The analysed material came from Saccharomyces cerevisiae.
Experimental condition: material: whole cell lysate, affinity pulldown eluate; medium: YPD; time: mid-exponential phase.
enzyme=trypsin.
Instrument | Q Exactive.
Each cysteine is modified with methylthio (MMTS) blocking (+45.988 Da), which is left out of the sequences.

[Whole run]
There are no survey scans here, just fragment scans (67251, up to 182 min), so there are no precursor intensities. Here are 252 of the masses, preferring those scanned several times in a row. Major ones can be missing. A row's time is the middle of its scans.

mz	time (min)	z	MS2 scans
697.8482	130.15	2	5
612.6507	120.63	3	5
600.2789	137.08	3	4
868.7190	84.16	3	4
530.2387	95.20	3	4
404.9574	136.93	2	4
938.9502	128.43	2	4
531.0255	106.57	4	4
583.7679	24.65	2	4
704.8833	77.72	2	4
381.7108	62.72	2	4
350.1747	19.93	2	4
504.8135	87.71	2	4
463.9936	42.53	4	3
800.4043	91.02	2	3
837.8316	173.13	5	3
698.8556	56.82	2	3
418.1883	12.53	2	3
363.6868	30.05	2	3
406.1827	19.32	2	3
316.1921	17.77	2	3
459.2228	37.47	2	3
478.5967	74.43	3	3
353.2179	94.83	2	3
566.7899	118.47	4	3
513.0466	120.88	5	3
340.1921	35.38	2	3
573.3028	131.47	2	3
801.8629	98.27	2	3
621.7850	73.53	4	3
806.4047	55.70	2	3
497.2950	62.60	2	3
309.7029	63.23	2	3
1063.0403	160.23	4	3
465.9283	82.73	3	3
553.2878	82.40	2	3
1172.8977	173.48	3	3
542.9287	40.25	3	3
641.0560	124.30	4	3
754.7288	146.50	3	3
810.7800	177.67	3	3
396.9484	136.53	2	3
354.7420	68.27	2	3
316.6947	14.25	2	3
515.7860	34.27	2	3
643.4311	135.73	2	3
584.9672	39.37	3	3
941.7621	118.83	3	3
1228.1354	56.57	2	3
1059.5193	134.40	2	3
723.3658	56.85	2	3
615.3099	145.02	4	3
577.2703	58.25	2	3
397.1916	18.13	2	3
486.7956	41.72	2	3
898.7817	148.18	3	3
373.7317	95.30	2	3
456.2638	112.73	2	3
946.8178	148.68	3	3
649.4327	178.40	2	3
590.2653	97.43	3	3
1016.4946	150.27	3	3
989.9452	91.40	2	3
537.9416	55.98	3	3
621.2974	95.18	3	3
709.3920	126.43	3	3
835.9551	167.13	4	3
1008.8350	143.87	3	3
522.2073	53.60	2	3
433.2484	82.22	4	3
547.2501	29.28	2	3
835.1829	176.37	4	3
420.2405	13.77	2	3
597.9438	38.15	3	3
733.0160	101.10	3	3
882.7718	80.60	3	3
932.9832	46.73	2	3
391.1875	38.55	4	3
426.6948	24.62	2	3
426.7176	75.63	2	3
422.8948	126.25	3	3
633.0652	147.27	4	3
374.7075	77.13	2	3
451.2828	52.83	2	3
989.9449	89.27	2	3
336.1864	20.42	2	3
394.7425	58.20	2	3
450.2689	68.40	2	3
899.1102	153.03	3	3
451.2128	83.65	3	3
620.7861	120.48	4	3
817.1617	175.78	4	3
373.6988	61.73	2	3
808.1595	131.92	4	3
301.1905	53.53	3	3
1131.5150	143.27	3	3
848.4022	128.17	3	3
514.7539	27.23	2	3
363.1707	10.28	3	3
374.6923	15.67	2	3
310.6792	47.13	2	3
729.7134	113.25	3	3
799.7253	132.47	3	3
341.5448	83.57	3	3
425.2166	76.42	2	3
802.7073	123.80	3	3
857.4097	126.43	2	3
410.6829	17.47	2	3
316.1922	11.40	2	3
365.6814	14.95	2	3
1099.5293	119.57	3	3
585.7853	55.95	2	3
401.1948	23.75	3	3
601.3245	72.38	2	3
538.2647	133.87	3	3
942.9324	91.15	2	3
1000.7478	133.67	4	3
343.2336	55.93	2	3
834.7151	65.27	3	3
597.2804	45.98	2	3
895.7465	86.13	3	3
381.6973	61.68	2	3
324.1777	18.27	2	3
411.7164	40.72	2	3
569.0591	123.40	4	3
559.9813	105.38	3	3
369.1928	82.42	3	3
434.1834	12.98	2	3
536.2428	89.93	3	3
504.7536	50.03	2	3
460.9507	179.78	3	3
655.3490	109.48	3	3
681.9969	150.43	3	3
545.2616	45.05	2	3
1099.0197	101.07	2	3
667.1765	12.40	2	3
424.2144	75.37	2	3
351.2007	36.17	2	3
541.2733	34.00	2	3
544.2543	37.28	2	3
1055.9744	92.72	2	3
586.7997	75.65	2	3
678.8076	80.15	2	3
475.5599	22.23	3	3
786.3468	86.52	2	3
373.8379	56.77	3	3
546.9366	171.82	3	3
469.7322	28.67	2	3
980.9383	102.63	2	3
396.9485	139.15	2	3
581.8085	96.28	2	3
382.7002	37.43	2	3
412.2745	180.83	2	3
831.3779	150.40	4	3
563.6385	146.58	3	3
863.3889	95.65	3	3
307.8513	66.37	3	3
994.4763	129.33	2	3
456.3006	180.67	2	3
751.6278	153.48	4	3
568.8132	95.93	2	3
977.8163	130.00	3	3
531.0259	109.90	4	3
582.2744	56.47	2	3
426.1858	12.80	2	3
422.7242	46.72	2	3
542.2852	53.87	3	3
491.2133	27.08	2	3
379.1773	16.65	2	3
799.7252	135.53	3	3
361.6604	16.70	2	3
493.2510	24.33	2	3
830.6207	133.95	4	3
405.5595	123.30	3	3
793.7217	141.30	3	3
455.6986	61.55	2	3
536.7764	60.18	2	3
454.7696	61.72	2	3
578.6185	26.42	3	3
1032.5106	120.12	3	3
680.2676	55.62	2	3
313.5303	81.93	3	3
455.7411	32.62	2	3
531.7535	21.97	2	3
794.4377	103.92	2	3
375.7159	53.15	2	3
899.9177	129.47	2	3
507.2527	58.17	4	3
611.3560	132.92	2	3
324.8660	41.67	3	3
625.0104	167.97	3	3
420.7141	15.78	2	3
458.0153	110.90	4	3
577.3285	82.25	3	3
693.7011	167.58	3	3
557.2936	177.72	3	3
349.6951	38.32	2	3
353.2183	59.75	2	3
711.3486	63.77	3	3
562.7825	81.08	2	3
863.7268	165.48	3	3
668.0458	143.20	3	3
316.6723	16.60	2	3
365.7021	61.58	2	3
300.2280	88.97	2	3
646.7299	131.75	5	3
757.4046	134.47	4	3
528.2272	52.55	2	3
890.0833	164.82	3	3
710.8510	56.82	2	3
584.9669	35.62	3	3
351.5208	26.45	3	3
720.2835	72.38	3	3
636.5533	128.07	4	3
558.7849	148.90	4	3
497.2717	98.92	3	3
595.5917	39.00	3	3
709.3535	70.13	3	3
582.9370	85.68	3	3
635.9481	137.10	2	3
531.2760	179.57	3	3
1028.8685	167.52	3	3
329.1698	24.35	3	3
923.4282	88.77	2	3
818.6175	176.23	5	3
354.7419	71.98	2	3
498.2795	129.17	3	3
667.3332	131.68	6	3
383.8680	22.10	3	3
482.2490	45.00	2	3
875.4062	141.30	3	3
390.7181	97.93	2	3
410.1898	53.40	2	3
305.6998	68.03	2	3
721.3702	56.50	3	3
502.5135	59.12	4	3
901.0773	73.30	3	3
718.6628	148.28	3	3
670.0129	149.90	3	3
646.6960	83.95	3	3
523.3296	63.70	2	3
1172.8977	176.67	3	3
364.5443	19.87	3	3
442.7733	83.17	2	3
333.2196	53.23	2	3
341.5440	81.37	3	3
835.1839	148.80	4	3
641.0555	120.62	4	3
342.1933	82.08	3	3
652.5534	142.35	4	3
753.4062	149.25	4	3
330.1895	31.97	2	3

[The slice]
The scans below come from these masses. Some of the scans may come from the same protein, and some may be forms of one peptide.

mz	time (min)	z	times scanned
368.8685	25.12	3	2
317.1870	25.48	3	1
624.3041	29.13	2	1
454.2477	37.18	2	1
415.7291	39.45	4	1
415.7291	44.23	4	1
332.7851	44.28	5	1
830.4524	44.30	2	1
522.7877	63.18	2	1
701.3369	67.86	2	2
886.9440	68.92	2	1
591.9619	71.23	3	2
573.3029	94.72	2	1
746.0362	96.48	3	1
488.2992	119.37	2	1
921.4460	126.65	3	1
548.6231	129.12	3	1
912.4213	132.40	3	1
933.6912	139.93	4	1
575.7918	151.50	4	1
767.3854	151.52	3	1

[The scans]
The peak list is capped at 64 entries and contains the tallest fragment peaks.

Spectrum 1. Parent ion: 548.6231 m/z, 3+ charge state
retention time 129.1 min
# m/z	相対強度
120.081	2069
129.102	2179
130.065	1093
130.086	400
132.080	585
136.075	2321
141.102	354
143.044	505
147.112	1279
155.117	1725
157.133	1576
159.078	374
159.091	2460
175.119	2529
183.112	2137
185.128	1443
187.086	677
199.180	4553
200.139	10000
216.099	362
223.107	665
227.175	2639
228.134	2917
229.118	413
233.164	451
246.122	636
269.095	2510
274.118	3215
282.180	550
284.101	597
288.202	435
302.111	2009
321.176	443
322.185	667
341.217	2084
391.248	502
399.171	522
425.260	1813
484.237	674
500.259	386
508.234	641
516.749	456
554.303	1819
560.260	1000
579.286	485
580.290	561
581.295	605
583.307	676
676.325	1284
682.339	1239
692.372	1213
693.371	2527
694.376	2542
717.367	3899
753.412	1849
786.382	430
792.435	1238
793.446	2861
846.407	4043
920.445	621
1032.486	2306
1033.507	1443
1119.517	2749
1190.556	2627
Peak assignments: 175.12 is y1+, 288.20 is y2+, 425.26 is y3+, 554.30 is y4+, 717.37 is y5+, 846.41 is y6+, 1032.49 is y7+, 516.75 is y7++, 1119.52 is y8+, 560.26 is y8++, 1190.56 is y9+, 228.13 is b2+, 341.22 is b3+, 508.23 is y7-NH3++, 200.14 is a2+, 157.13 is int(LA-CO), 185.13 is int(LA), 199.18 is int(LL-CO), 227.18 is int(LL), 246.12 is int(SW-CO), 274.12 is int(SW), 136.08 is Imm-Y, 159.09 is Imm-W
Top hit: NLLLASWEYEHIR, almost certain, 99%
Source protein: ER-retained PMA1-suppressing protein 1 (EPS1, P40557)

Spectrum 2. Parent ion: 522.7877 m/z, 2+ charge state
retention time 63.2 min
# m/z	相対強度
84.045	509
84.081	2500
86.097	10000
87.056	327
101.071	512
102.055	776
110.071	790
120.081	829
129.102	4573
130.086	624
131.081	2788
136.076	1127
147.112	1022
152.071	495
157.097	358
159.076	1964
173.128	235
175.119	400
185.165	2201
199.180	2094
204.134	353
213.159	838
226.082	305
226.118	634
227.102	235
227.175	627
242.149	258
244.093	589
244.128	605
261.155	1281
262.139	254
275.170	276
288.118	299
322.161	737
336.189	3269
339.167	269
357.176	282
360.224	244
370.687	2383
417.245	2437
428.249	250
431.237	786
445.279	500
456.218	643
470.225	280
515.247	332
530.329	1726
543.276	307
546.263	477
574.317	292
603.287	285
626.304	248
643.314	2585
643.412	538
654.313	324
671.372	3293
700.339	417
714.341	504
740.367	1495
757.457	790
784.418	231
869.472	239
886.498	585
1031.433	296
Peak assignments: 147.11 is y1+, 261.16 is y2+, 360.22 is y3+, 417.25 is y4+, 530.33 is y5+, 643.41 is y6+, 757.46 is y7+, 886.50 is y8+, 159.08 is b2+, 288.12 is b3+, 515.25 is b5+, 784.42 is b8+, 129.10 is y1-H2O+, 130.09 is y1-NH3+, 244.13 is y2-NH3+, 869.47 is y8-NH3+, 131.08 is a2+, 339.17 is int(ENL-H2O), 357.18 is int(ENL), 84.05 is Imm-E-H2O, 84.08 is Imm-K-NH3, 86.10 is Imm-L/I, 87.06 is Imm-N, 102.06 is Imm-E
Top hit: SAENLIGVNK, almost certain, 99%
Source protein: Tricalbin-2 (TCB2, P48231)

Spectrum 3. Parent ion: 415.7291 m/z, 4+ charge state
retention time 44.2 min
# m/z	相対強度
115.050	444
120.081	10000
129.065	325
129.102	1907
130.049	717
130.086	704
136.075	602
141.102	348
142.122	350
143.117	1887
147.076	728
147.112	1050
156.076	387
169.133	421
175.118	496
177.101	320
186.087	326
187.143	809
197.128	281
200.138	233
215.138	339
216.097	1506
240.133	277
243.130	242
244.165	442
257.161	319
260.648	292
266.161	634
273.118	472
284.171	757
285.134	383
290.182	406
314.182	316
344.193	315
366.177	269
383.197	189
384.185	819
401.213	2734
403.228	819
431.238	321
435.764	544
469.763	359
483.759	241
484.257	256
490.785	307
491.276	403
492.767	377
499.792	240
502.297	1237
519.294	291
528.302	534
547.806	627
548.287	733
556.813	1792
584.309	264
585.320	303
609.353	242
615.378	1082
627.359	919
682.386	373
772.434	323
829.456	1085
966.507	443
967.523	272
Peak assignments: 147.11 is y1+, 284.17 is y2+, 431.24 is y3+, 627.36 is y5+, 314.18 is y5++, 435.76 is y7++, 499.79 is y8++, 528.30 is y9++, 556.81 is y10++, 257.16 is b2+, 344.19 is b3+, 401.21 is b4+, 548.29 is b5+, 129.10 is y1-H2O+, 130.09 is y1-NH3+, 266.16 is y2-H2O+, 490.79 is y8-H2O++, 491.28 is y8-NH3++, 519.29 is y9-H2O++, 547.81 is y10-H2O++, 240.13 is b2-NH3+, 120.08 is b2-H2O++, 384.19 is b4-NH3+, 115.05 is int(GG), 169.13 is int(PV-CO), 186.09 is int(GQ), 197.13 is int(PV), 216.10 is int(QS), 244.17 is int(TK[Methyl]), 273.12 is int(QSG), 285.13 is int(FH)
Top hit: KQSGFGGQTK[Methyl]PVFHK, highly likely, 90%
Source protein: Large ribosomal subunit protein eL42A (RPL42A, P0CX27)

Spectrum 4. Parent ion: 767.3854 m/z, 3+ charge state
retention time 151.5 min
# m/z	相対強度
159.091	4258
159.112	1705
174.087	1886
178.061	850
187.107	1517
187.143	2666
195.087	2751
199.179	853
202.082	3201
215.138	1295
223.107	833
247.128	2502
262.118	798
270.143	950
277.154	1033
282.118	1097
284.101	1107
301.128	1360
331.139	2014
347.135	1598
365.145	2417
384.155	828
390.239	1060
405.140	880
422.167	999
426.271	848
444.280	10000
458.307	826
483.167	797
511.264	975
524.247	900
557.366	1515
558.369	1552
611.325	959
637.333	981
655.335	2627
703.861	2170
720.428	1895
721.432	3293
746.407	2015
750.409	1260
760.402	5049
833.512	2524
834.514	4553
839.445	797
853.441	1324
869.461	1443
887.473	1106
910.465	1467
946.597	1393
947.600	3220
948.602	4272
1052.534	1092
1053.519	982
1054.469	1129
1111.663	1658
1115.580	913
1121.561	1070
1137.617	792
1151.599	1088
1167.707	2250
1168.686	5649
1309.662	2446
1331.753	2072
Peak assignments: 247.13 is y2+, 195.09 is b2+, 282.12 is b3+, 524.25 is b5+, 637.33 is b6+, 750.41 is b7+, 887.47 is b8+, 1137.62 is b10+, 1309.66 is b12+, 655.34 is b12++, 703.86 is b13++, 760.40 is b14++, 853.44 is b15++, 910.47 is b16++, 869.46 is b8-H2O+, 511.26 is int(PLWN), 159.09 is Imm-W
Top hit: GHSIELIHHLGDPLWNFSVE, almost certain, 99%
Source protein: Translation machinery-associated protein 20 (TMA20, P89886)

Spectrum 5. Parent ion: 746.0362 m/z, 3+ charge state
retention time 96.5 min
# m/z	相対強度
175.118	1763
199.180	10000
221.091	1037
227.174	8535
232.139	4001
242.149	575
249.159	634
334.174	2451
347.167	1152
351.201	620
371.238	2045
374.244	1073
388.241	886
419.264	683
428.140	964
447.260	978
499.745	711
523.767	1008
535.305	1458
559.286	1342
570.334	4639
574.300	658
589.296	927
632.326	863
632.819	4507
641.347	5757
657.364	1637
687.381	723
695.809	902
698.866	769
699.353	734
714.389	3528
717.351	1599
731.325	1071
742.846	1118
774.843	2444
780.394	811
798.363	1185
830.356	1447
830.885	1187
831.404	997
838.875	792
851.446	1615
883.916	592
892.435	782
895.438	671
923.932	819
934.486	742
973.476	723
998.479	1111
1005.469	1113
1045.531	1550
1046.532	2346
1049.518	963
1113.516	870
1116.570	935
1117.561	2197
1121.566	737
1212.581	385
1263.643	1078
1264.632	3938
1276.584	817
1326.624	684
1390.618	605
Peak assignments: 175.12 is y1+, 570.33 is y6+, 657.36 is y7+, 714.39 is y8+, 851.45 is y9+, 998.48 is y10+, 499.75 is y10++, 1113.52 is y11+, 1276.58 is y12+, 1390.62 is y13+, 695.81 is y13++, 731.33 is y14++, 774.84 is y15++, 838.88 is y16++, 923.93 is y18++, 1005.47 is y19++, 227.17 is b2+, 447.26 is b4+, 934.49 is y10-CH4SO+, 1212.58 is y12-CH4SO+, 1326.62 is y13-CH4SO+, 742.85 is y15-CH4SO++, 830.36 is y16-NH3++, 199.18 is a2+, 419.26 is a4+, 221.09 is int(YG), 242.15 is int(LQ), 334.17 is int(LYG)
Top hit: ILYGLQSANYDM[Oxidation]HGSPGGLAR, highly likely, 90%
Source protein: Inositol phosphorylceramide synthase catalytic subunit AUR1 (AUR1, P36107)

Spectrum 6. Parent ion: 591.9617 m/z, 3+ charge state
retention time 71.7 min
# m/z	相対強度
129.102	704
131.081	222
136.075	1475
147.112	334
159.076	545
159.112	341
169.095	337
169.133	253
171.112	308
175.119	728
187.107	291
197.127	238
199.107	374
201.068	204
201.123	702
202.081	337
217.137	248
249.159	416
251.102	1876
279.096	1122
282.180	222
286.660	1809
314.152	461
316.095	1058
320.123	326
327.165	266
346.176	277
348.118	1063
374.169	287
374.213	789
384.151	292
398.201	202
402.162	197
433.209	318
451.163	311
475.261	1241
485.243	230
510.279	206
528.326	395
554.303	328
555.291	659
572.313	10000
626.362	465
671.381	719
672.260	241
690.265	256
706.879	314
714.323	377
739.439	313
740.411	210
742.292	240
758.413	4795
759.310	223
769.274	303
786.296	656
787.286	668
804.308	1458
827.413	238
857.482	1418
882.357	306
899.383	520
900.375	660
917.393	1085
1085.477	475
Peak assignments: 175.12 is y1+, 374.21 is y4+, 475.26 is y5+, 572.31 is y6+, 286.66 is y6++, 671.38 is y7+, 758.41 is y8+, 857.48 is y9+, 159.08 is b2+, 402.16 is b5+, 690.27 is b8+, 804.31 is b9+, 917.39 is b10+, 554.30 is y6-H2O+, 555.29 is y6-NH3+, 384.15 is b5-H2O+, 672.26 is b8-H2O+, 786.30 is b9-H2O+, 787.29 is b9-NH3+, 899.38 is b10-H2O+, 1085.48 is b12-H2O+, 131.08 is a2+, 374.17 is a5+, 159.11 is int(VS-CO), 169.10 is int(VS-H2O), 169.13 is int(VP-CO), 171.11 is int(PT-CO), 187.11 is int(VS), 197.13 is int(VP), 199.11 is int(PT), 202.08 is int(SN), 327.17 is int(PTGA), 398.20 is int(PTGAA)
Top hit: ASN[Deamidated]GASNSNIVSVPTGAAR, highly likely, 95%
Source protein: Protein LDB19 (LDB19, Q12502)

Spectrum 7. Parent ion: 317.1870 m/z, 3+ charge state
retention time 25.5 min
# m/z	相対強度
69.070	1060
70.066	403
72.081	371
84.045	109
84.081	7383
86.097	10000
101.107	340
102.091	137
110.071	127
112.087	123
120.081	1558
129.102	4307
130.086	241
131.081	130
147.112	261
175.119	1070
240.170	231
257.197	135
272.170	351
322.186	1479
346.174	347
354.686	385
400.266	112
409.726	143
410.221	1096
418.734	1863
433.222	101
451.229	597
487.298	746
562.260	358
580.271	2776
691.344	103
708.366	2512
Peak assignments: 175.12 is y1+, 322.19 is y2+, 451.23 is y3+, 580.27 is y4+, 708.37 is y5+, 354.69 is y5++, 418.73 is y6++, 433.22 is y3-H2O+, 562.26 is y4-H2O+, 691.34 is y5-NH3+, 346.17 is y5-NH3++, 409.73 is y6-H2O++, 410.22 is y6-NH3++, 257.20 is int(KK), 84.05 is Imm-E-H2O, 84.08 is Imm-K-NH3, 86.10 is Imm-L/I, 101.11 is Imm-K, 112.09 is Imm-R-NH3, 120.08 is Imm-F
Top hit: IKKEEFR, almost certain, 99%
Source protein: Tricalbin-2 (TCB2, P48231)

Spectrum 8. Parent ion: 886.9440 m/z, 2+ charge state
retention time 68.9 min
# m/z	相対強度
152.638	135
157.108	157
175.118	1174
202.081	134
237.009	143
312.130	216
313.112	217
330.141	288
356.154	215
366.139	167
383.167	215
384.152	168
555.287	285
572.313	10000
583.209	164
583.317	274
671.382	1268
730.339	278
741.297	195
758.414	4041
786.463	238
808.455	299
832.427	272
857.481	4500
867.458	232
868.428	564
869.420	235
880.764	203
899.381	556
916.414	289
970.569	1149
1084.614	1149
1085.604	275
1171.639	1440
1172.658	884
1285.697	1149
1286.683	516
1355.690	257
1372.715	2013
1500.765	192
Compared with scan 6, the neutral mass is about 0.99 Da lighter. Recurring here: scan 6's y1+, y6+, y7+, y8+ and y9+. Moved by the same mass: scan 6's b10+ to 916.41.
Peak assignments: 175.12 is y1+, 572.31 is y6+, 671.38 is y7+, 758.41 is y8+, 857.48 is y9+, 970.57 is y10+, 1084.61 is y11+, 1171.64 is y12+, 1285.70 is y13+, 1372.72 is y14+, 1500.77 is y16+, 330.14 is b4+, 916.41 is b10+, 157.11 is y1-H2O+, 555.29 is y6-NH3+, 1355.69 is y14-NH3+, 312.13 is b4-H2O+, 313.11 is b4-NH3+, 383.17 is b5-H2O+, 384.15 is b5-NH3+, 899.38 is b10-NH3+, 202.08 is int(SN)
Top hit: ASNGASNSNIVSVPTGAAR, almost certain, 99%
Source protein: Protein LDB19 (LDB19, Q12502)

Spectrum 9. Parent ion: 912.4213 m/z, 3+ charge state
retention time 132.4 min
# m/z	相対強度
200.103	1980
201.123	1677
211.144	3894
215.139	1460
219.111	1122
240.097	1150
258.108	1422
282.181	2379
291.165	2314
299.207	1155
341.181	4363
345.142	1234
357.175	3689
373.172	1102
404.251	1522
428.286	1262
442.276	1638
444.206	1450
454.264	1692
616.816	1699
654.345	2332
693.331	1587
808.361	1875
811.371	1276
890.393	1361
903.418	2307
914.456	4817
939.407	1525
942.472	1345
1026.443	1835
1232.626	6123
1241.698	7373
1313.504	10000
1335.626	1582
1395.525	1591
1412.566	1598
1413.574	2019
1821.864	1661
Peak assignments: 291.17 is y3+, 404.25 is y4+, 693.33 is y7+, 808.36 is y8+, 939.41 is y9+, 1026.44 is y10+, 1313.50 is y13+, 1412.57 is y14+, 201.12 is b2+, 373.17 is b4+, 444.21 is b5+, 654.35 is b7+, 914.46 is b9+, 1395.53 is y14-NH3+, 282.18 is int(APL), 345.14 is int(TGDA), 1413.57 is y14+ iso1
Top hit: VTGDAPLPYPIAQVGDDSMDSSDLGSK, highly likely, 90%
Source protein: Protein SYG1 (SYG1, P40528)

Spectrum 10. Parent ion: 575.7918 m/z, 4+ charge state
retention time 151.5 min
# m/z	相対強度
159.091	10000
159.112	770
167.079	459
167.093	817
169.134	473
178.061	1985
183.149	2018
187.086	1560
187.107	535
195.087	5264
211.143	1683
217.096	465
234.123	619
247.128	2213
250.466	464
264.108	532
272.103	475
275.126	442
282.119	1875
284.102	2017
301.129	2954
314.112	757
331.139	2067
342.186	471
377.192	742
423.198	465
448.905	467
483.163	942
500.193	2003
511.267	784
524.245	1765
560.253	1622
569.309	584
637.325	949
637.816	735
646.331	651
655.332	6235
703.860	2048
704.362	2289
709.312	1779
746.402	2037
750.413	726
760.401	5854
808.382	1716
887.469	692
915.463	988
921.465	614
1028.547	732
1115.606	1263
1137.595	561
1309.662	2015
The same neutral mass as scan 4, in a different charge state and at about the same time. Shared peaks include scan 4's b6+, b7+, b8+, b12+, b12++, b13++, b14++ and y2+.
Peak assignments: 247.13 is y2+, 195.09 is b2+, 282.12 is b3+, 524.25 is b5+, 637.33 is b6+, 750.41 is b7+, 887.47 is b8+, 342.19 is b9+++, 569.31 is b10++, 1309.66 is b12+, 655.33 is b12++, 703.86 is b13++, 760.40 is b14++, 264.11 is b3-H2O+, 377.19 is b4-H2O+, 646.33 is b12-H2O++, 167.09 is a2+, 159.11 is int(SV-CO), 183.15 is int(PL-CO), 187.11 is int(SV), 211.14 is int(PL), 275.13 is int(HH), 301.13 is int(WN), 423.20 is int(HLGD), 511.27 is int(PLWN), 159.09 is Imm-W, 704.36 is b13++ iso1
Top hit: GHSIELIHHLGDPLWNFSVE, almost certain, 99%
Source protein: Translation machinery-associated protein 20 (TMA20, P89886)

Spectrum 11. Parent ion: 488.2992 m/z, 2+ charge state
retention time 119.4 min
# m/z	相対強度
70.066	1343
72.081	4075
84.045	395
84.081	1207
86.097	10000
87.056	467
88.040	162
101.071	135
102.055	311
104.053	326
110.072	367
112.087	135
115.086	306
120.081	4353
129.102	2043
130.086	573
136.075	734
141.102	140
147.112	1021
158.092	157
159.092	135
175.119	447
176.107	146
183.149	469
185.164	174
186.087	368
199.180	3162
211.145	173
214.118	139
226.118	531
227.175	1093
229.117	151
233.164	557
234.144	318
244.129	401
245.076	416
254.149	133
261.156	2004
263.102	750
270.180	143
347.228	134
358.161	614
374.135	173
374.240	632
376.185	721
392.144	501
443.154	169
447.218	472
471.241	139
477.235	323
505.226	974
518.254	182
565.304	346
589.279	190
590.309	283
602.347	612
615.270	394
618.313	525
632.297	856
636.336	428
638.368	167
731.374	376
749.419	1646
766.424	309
Peak assignments: 147.11 is y1+, 234.14 is y2+, 347.23 is y3+, 565.30 is y5+, 636.34 is y6+, 749.42 is y7+, 227.18 is b2+, 129.10 is y1-H2O+, 130.09 is y1-NH3+, 199.18 is a2+, 84.08 is Imm-K-NH3, 86.10 is Imm-L/I, 104.05 is Imm-M
Top hit: LILASMLSK, almost certain, 99%
Source protein: Mitochondrial nicotinamide adenine dinucleotide transporter 2 (YEA6, P39953)

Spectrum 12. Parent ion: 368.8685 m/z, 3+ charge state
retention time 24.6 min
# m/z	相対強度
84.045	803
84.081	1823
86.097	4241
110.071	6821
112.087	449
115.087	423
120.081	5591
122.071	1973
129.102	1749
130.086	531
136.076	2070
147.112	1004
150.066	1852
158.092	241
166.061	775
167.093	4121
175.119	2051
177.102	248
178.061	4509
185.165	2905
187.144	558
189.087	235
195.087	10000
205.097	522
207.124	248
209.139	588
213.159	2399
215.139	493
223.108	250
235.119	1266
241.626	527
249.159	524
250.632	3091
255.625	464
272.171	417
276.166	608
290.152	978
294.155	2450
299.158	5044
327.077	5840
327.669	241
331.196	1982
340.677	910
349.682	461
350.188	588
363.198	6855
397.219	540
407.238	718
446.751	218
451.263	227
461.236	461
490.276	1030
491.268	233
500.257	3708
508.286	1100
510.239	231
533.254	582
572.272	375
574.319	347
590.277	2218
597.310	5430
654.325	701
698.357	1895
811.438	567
Peak assignments: 175.12 is y1+, 276.17 is y2+, 363.20 is y3+, 500.26 is y4+, 250.63 is y4++, 597.31 is y5+, 299.16 is y5++, 698.36 is y6+, 349.68 is y6++, 811.44 is y7+, 195.09 is b2+, 294.16 is b3+, 407.24 is b4+, 508.29 is b5+, 158.09 is y1-NH3+, 241.63 is y4-H2O++, 290.15 is y5-H2O++, 340.68 is y6-H2O++, 397.22 is y7-H2O++, 446.75 is y8-H2O++, 490.28 is b5-H2O+, 167.09 is a2+, 185.17 is int(VL-CO), 187.14 is int(LT-CO), 189.09 is int(ST), 207.12 is int(PH-CO), 213.16 is int(VL), 215.14 is int(LT), 235.12 is int(PH), 451.26 is int(HVLT), 86.10 is Imm-L/I, 110.07 is Imm-H, 112.09 is Imm-R-NH3
Top hit: GHVLTPHSTR, almost certain, 99%
Source protein: Protein LDB19 (LDB19, Q12502)

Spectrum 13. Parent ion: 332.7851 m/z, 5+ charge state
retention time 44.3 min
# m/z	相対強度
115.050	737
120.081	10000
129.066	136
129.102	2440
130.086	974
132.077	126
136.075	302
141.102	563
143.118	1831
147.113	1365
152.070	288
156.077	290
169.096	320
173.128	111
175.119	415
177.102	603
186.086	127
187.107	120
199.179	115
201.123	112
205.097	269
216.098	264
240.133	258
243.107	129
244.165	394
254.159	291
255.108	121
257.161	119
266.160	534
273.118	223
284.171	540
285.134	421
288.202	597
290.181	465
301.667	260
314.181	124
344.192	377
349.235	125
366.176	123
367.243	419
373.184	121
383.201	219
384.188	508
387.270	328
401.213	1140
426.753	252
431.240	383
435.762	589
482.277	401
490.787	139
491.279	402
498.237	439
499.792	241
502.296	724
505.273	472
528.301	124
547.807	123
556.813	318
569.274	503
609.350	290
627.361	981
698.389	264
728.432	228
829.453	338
Same neutral mass as scan 3, in a different charge state and at about the same time. Recurring here: that scan's y2+, y3+, y5+, y5++, y7++, y8++, y9++ and y10++.
Peak assignments: 147.11 is y1+, 284.17 is y2+, 431.24 is y3+, 627.36 is y5+, 314.18 is y5++, 435.76 is y7++, 499.79 is y8++, 528.30 is y9++, 556.81 is y10++, 257.16 is b2+, 344.19 is b3+, 401.21 is b4+, 505.27 is b14+++, 129.10 is y1-H2O+, 130.09 is y1-NH3+, 266.16 is y2-H2O+, 426.75 is y7-H2O++, 490.79 is y8-H2O++, 491.28 is y8-NH3++, 547.81 is y10-H2O++, 240.13 is b2-NH3+, 120.08 is b2-H2O++, 383.20 is b4-H2O+, 384.19 is b4-NH3+, 115.05 is int(GG), 177.10 is int(GF-CO), 186.09 is int(GQ), 205.10 is int(GF), 216.10 is int(QS), 243.11 is int(GGQ), 244.17 is int(TK[Methyl]), 255.11 is int(QSG-H2O), 273.12 is int(QSG), 285.13 is int(FH)
Top hit: KQSGFGGQTK[Methyl]PVFHK, highly likely, 90%
Source protein: Large ribosomal subunit protein eL42A (RPL42A, P0CX27)

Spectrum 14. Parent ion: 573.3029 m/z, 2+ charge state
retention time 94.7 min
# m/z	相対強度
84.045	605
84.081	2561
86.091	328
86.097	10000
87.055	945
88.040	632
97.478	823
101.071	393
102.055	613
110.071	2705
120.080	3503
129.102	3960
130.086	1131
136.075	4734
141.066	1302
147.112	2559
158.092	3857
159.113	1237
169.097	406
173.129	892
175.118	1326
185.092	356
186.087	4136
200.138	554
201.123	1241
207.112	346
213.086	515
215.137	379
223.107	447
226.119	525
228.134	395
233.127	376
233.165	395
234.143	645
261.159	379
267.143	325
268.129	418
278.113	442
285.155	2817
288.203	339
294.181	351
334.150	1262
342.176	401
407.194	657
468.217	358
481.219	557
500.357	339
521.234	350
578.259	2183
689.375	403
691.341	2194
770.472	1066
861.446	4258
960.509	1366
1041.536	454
Peak assignments: 147.11 is y1+, 407.19 is y3+, 521.23 is y4+, 578.26 is y5+, 691.34 is y6+, 861.45 is y8+, 960.51 is y9+, 186.09 is b2+, 285.16 is b3+, 342.18 is b4+, 129.10 is y1-H2O+, 130.09 is y1-NH3+, 267.14 is b3-H2O+, 268.13 is b3-NH3+, 87.06 is a1+, 158.09 is a2+, 228.13 is int(AVG), 84.05 is Imm-E-H2O, 84.08 is Imm-K-NH3, 86.10 is Imm-L/I, 102.06 is Imm-E
Top hit: NAVGILGNMEK, almost certain, 99%
Source protein: ER-retained PMA1-suppressing protein 1 (EPS1, P40557)

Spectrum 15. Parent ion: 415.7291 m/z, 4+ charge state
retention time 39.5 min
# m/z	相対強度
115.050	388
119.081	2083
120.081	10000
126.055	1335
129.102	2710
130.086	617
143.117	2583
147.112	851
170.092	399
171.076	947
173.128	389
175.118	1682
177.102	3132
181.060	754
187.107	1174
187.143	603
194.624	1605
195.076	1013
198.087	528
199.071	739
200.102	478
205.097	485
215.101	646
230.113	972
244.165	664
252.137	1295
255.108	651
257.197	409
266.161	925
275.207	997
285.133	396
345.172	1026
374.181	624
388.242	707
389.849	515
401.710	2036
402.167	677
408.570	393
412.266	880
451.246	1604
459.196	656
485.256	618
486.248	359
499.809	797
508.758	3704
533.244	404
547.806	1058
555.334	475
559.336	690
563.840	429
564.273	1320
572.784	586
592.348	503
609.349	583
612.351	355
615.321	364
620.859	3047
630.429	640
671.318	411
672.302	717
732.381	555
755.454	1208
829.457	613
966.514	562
Peak assignments: 147.11 is y1+, 275.21 is y2+, 412.27 is y3+, 559.34 is y4+, 755.45 is y6+, 499.81 is y8++, 563.84 is y9++, 592.35 is y10++, 620.86 is y11++, 129.10 is y1-H2O+, 130.09 is y1-NH3+, 257.20 is y2-H2O+, 612.35 is y11-NH3++, 198.09 is b2-H2O+, 199.07 is b2-NH3+, 255.11 is b3-H2O+, 459.20 is b5-H2O+, 609.35 is int(PVFHK), 120.08 is Imm-F
Top hit: QSGFGGQTK[Methyl]PVFHKK, highly likely, 90%
Source protein: Large ribosomal subunit protein eL42A (RPL42A, P0CX27)

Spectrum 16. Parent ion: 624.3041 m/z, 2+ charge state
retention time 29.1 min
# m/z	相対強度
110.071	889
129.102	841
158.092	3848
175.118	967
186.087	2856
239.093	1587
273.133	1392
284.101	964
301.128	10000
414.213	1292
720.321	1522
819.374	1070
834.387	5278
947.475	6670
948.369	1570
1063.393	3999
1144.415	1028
Peak assignments: 834.39 is y7+, 947.48 is y8+, 301.13 is b2+, 414.21 is b3+, 129.10 is y1-H2O+, 273.13 is a2+, 110.07 is Imm-H
Top hit: YHIEEEGSRK, about even, 60% or something else, about even, 40%
Source protein: Phosphoglycerate kinase (PGK1, P00560), if the peptide is right

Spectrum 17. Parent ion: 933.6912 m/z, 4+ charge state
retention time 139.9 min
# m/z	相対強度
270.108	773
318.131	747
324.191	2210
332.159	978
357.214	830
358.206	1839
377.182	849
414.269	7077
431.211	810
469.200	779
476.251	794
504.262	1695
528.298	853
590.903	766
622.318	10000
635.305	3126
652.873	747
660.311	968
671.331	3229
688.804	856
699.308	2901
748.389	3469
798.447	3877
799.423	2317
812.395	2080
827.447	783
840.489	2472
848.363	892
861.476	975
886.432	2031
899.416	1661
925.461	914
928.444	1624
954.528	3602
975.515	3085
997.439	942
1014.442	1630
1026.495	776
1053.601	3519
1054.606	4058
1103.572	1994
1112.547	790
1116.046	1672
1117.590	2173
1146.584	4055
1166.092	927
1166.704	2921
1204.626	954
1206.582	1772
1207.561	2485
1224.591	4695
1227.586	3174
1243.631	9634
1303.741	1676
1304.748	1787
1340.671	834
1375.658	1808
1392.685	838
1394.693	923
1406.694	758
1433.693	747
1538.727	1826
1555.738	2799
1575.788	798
Peak assignments: 504.26 is y4+, 635.31 is y5+, 748.39 is y6+, 861.48 is y7+, 975.52 is y8+, 1103.57 is y9+, 1204.63 is y10+, 1433.69 is y12+, 357.21 is y3-H2O+, 324.19 is b3-H2O+
Top hit: EVIEPYGFYAHAGHSYSSTSINDTQNLLMEEVK as its M+2 isotope, highly likely, 90%
Source protein: D-serine dehydratase (DSD1, P53095)

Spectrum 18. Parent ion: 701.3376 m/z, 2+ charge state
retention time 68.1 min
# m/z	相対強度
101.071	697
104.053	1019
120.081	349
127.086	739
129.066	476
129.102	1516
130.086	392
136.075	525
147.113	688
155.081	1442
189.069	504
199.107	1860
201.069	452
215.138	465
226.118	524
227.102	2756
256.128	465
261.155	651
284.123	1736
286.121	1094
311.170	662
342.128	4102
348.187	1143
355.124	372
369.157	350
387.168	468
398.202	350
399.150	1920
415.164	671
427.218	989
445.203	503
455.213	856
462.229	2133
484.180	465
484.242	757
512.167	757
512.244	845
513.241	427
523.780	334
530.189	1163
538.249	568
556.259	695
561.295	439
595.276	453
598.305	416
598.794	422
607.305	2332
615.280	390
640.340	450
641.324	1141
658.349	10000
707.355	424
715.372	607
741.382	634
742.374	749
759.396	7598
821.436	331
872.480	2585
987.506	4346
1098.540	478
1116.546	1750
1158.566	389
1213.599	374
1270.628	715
Peak assignments: 147.11 is y1+, 261.16 is y2+, 348.19 is y3+, 462.23 is y4+, 561.30 is y5+, 658.35 is y6+, 759.40 is y7+, 872.48 is y8+, 987.51 is y9+, 1116.55 is y10+, 1213.60 is y11+, 607.31 is y11++, 1270.63 is y12+, 189.07 is b2+, 286.12 is b3+, 415.16 is b4+, 530.19 is b5+, 129.10 is y1-H2O+, 130.09 is y1-NH3+, 445.20 is y4-NH3+, 640.34 is y6-H2O+, 641.32 is y6-NH3+, 741.38 is y7-H2O+, 742.37 is y7-NH3+, 1098.54 is y10-H2O+, 598.31 is y11-H2O++, 598.79 is y11-NH3++, 387.17 is a4+, 127.09 is int(GP-CO), 155.08 is int(GP), 199.11 is int(TP), 215.14 is int(IT), 227.10 is int(PE), 284.12 is int(GPE), 311.17 is int(PVN), 342.13 is int(PED), 398.20 is int(PVNS), 399.15 is int(GPED), 427.22 is int(DITP), 455.21 is int(PEDI), 512.24 is int(PVNSN), 556.26 is int(PEDIT), 104.05 is Imm-M
Top hit: MGPEDITPVNSNK, almost certain, 99%
Source protein: Protein LDB19 (LDB19, Q12502)

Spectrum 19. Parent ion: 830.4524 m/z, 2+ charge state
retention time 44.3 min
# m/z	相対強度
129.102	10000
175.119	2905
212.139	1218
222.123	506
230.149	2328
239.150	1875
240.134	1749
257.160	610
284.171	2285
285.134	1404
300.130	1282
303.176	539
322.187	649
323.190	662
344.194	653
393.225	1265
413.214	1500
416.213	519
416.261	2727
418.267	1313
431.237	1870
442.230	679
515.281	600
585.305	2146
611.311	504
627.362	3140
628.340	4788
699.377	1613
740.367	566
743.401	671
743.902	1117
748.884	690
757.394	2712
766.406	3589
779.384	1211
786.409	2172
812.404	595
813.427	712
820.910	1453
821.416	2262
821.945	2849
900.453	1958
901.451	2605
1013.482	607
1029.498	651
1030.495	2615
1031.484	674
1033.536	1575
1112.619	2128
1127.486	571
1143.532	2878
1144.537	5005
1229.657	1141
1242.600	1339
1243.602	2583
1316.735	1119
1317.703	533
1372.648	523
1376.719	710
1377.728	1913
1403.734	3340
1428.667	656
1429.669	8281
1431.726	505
Same neutral mass as scan 13, at another charge and at about the same time. Recurring here: scan 13's b2+, b3+, y2+, y3+ and y5+.
Peak assignments: 284.17 is y2+, 431.24 is y3+, 627.36 is y5+, 1112.62 is y10+, 1403.73 is y13+, 766.41 is y14++, 257.16 is b2+, 344.19 is b3+, 1033.54 is b10+, 1229.66 is b12+, 1376.72 is b13+, 757.39 is b14++, 129.10 is y1-H2O+, 239.15 is b2-H2O+, 240.13 is b2-NH3+, 748.88 is b14-NH3++, 821.95 is precursor-NH3++
Top hit: KQSGFGGQTK[Methyl]PVFHK, highly likely, 85% or something else, less likely, 15%
Source protein: Large ribosomal subunit protein eL42A (RPL42A, P0CX27)

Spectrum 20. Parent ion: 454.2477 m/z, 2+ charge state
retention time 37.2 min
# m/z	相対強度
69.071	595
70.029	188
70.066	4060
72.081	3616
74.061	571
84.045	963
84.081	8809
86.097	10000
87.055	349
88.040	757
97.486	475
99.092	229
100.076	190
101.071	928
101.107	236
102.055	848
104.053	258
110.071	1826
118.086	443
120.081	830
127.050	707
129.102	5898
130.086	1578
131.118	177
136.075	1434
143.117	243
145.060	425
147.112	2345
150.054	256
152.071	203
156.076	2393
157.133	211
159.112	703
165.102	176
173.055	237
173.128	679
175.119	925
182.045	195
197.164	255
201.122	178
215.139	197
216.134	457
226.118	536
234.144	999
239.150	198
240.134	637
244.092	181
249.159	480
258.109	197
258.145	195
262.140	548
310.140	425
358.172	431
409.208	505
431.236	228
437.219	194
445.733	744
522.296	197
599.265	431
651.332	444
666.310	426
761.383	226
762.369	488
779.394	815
Peak assignments: 147.11 is y1+, 262.14 is y2+, 409.21 is y3+, 522.30 is y4+, 651.33 is y5+, 779.39 is y6+, 761.38 is b6+, 129.10 is y1-H2O+, 130.09 is y1-NH3+, 762.37 is y6-NH3+, 239.15 is b2-H2O+, 240.13 is b2-NH3+, 101.11 is a1+, 445.73 is precursor-NH3++, 84.05 is Imm-E-H2O, 84.08 is Imm-K-NH3, 86.10 is Imm-L/I, 88.04 is Imm-D, 101.07 is Imm-Q, 102.06 is Imm-E, 120.08 is Imm-F
Top hit: KQEIFDK, almost certain, 99%
Source protein: RNA-binding suppressor of PAS kinase protein 1 (RBS1, Q05672)

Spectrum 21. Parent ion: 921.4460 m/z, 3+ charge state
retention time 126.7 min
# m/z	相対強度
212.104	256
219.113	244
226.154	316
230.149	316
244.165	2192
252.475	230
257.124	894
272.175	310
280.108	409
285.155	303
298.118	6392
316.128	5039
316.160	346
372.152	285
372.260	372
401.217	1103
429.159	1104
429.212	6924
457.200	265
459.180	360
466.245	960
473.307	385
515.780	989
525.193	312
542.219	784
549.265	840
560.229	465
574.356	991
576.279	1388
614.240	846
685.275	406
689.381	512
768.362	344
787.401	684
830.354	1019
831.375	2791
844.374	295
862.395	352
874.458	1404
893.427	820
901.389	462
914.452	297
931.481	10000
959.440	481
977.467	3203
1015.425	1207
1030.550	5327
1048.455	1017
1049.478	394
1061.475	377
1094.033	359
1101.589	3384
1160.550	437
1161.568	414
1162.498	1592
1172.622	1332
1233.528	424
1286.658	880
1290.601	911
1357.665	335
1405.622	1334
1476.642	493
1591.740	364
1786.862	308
Peak assignments: 244.17 is y2+, 372.26 is y3+, 473.31 is y4+, 574.36 is y5+, 689.38 is y6+, 874.46 is y8+, 931.48 is y9+, 466.25 is y9++, 1030.55 is y10+, 515.78 is y10++, 1101.59 is y11+, 1172.62 is y12+, 1286.66 is y13+, 893.43 is y18++, 1094.03 is y22++, 316.13 is b2+, 429.21 is b3+, 576.28 is b4+, 977.47 is b8+, 1290.60 is b11+, 1405.62 is b12+, 831.38 is b15++, 226.15 is y2-H2O+, 914.45 is y9-NH3+, 298.12 is b2-H2O+, 401.22 is a3+, 230.15 is int(KT), 257.12 is int(ANA), 285.16 is int(AVGG), 372.15 is int(DANA), 429.16 is int(PTDD), 614.24 is int(PTDDAN)
Top hit: [Acetyl]-SWLFGDKTPTDDANAAVGGQDTTKPK, almost certain, 99%
Source protein: Mitochondrial import inner membrane translocase subunit TIM23 (TIM23, P32897)

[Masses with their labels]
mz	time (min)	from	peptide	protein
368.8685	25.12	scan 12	GHVLTPHSTR	LDB19
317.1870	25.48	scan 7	IKKEEFR	TCB2
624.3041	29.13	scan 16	YHIEEEGSRK (uncertain)	PGK1, if the peptide is right
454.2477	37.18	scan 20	KQEIFDK	RBS1
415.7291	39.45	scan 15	QSGFGGQTK[Methyl]PVFHKK	RPL42A
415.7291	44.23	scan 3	KQSGFGGQTK[Methyl]PVFHK	RPL42A
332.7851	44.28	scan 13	KQSGFGGQTK[Methyl]PVFHK	RPL42A
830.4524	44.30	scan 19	KQSGFGGQTK[Methyl]PVFHK	RPL42A
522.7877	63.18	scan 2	SAENLIGVNK	TCB2
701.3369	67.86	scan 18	MGPEDITPVNSNK	LDB19
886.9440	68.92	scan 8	ASNGASNSNIVSVPTGAAR	LDB19
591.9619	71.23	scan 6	ASN[Deamidated]GASNSNIVSVPTGAAR	LDB19
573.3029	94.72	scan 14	NAVGILGNMEK	EPS1
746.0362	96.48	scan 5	ILYGLQSANYDM[Oxidation]HGSPGGLAR	AUR1
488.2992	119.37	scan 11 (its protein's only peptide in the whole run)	LILASMLSK	YEA6 (rests on one peptide)
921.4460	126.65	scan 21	[Acetyl]-SWLFGDKTPTDDANAAVGGQDTTKPK	TIM23
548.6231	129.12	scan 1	NLLLASWEYEHIR	EPS1
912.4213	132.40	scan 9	VTGDAPLPYPIAQVGDDSMDSSDLGSK	SYG1
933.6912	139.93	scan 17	EVIEPYGFYAHAGHSYSSTSINDTQNLLMEEVK as its M+2 isotope	DSD1
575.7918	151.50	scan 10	GHSIELIHHLGDPLWNFSVE	TMA20
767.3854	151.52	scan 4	GHSIELIHHLGDPLWNFSVE	TMA20

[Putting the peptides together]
- Scans 1 and 14: 2 peptides of ER-retained PMA1-suppressing protein 1 (EPS1, P40557). These scans cover residues 493-505 and 686-696 of its 701 residues.
- Scans 2 and 7: 2 peptides of Tricalbin-2 (TCB2, P48231). These scans cover residues 822-828 and 991-1000 of its 1178 residues.
- Scans 3, 13, 15 and 19: 2 peptides of Large ribosomal subunit protein eL42A (RPL42A, P0CX27). These scans cover residues 46-61 of its 106 residues.
- Scans 6, 8, 12 and 18: 3 peptides of Protein LDB19 (LDB19, Q12502). These scans cover residues 613-625, 635-653 and 791-800 of its 818 residues.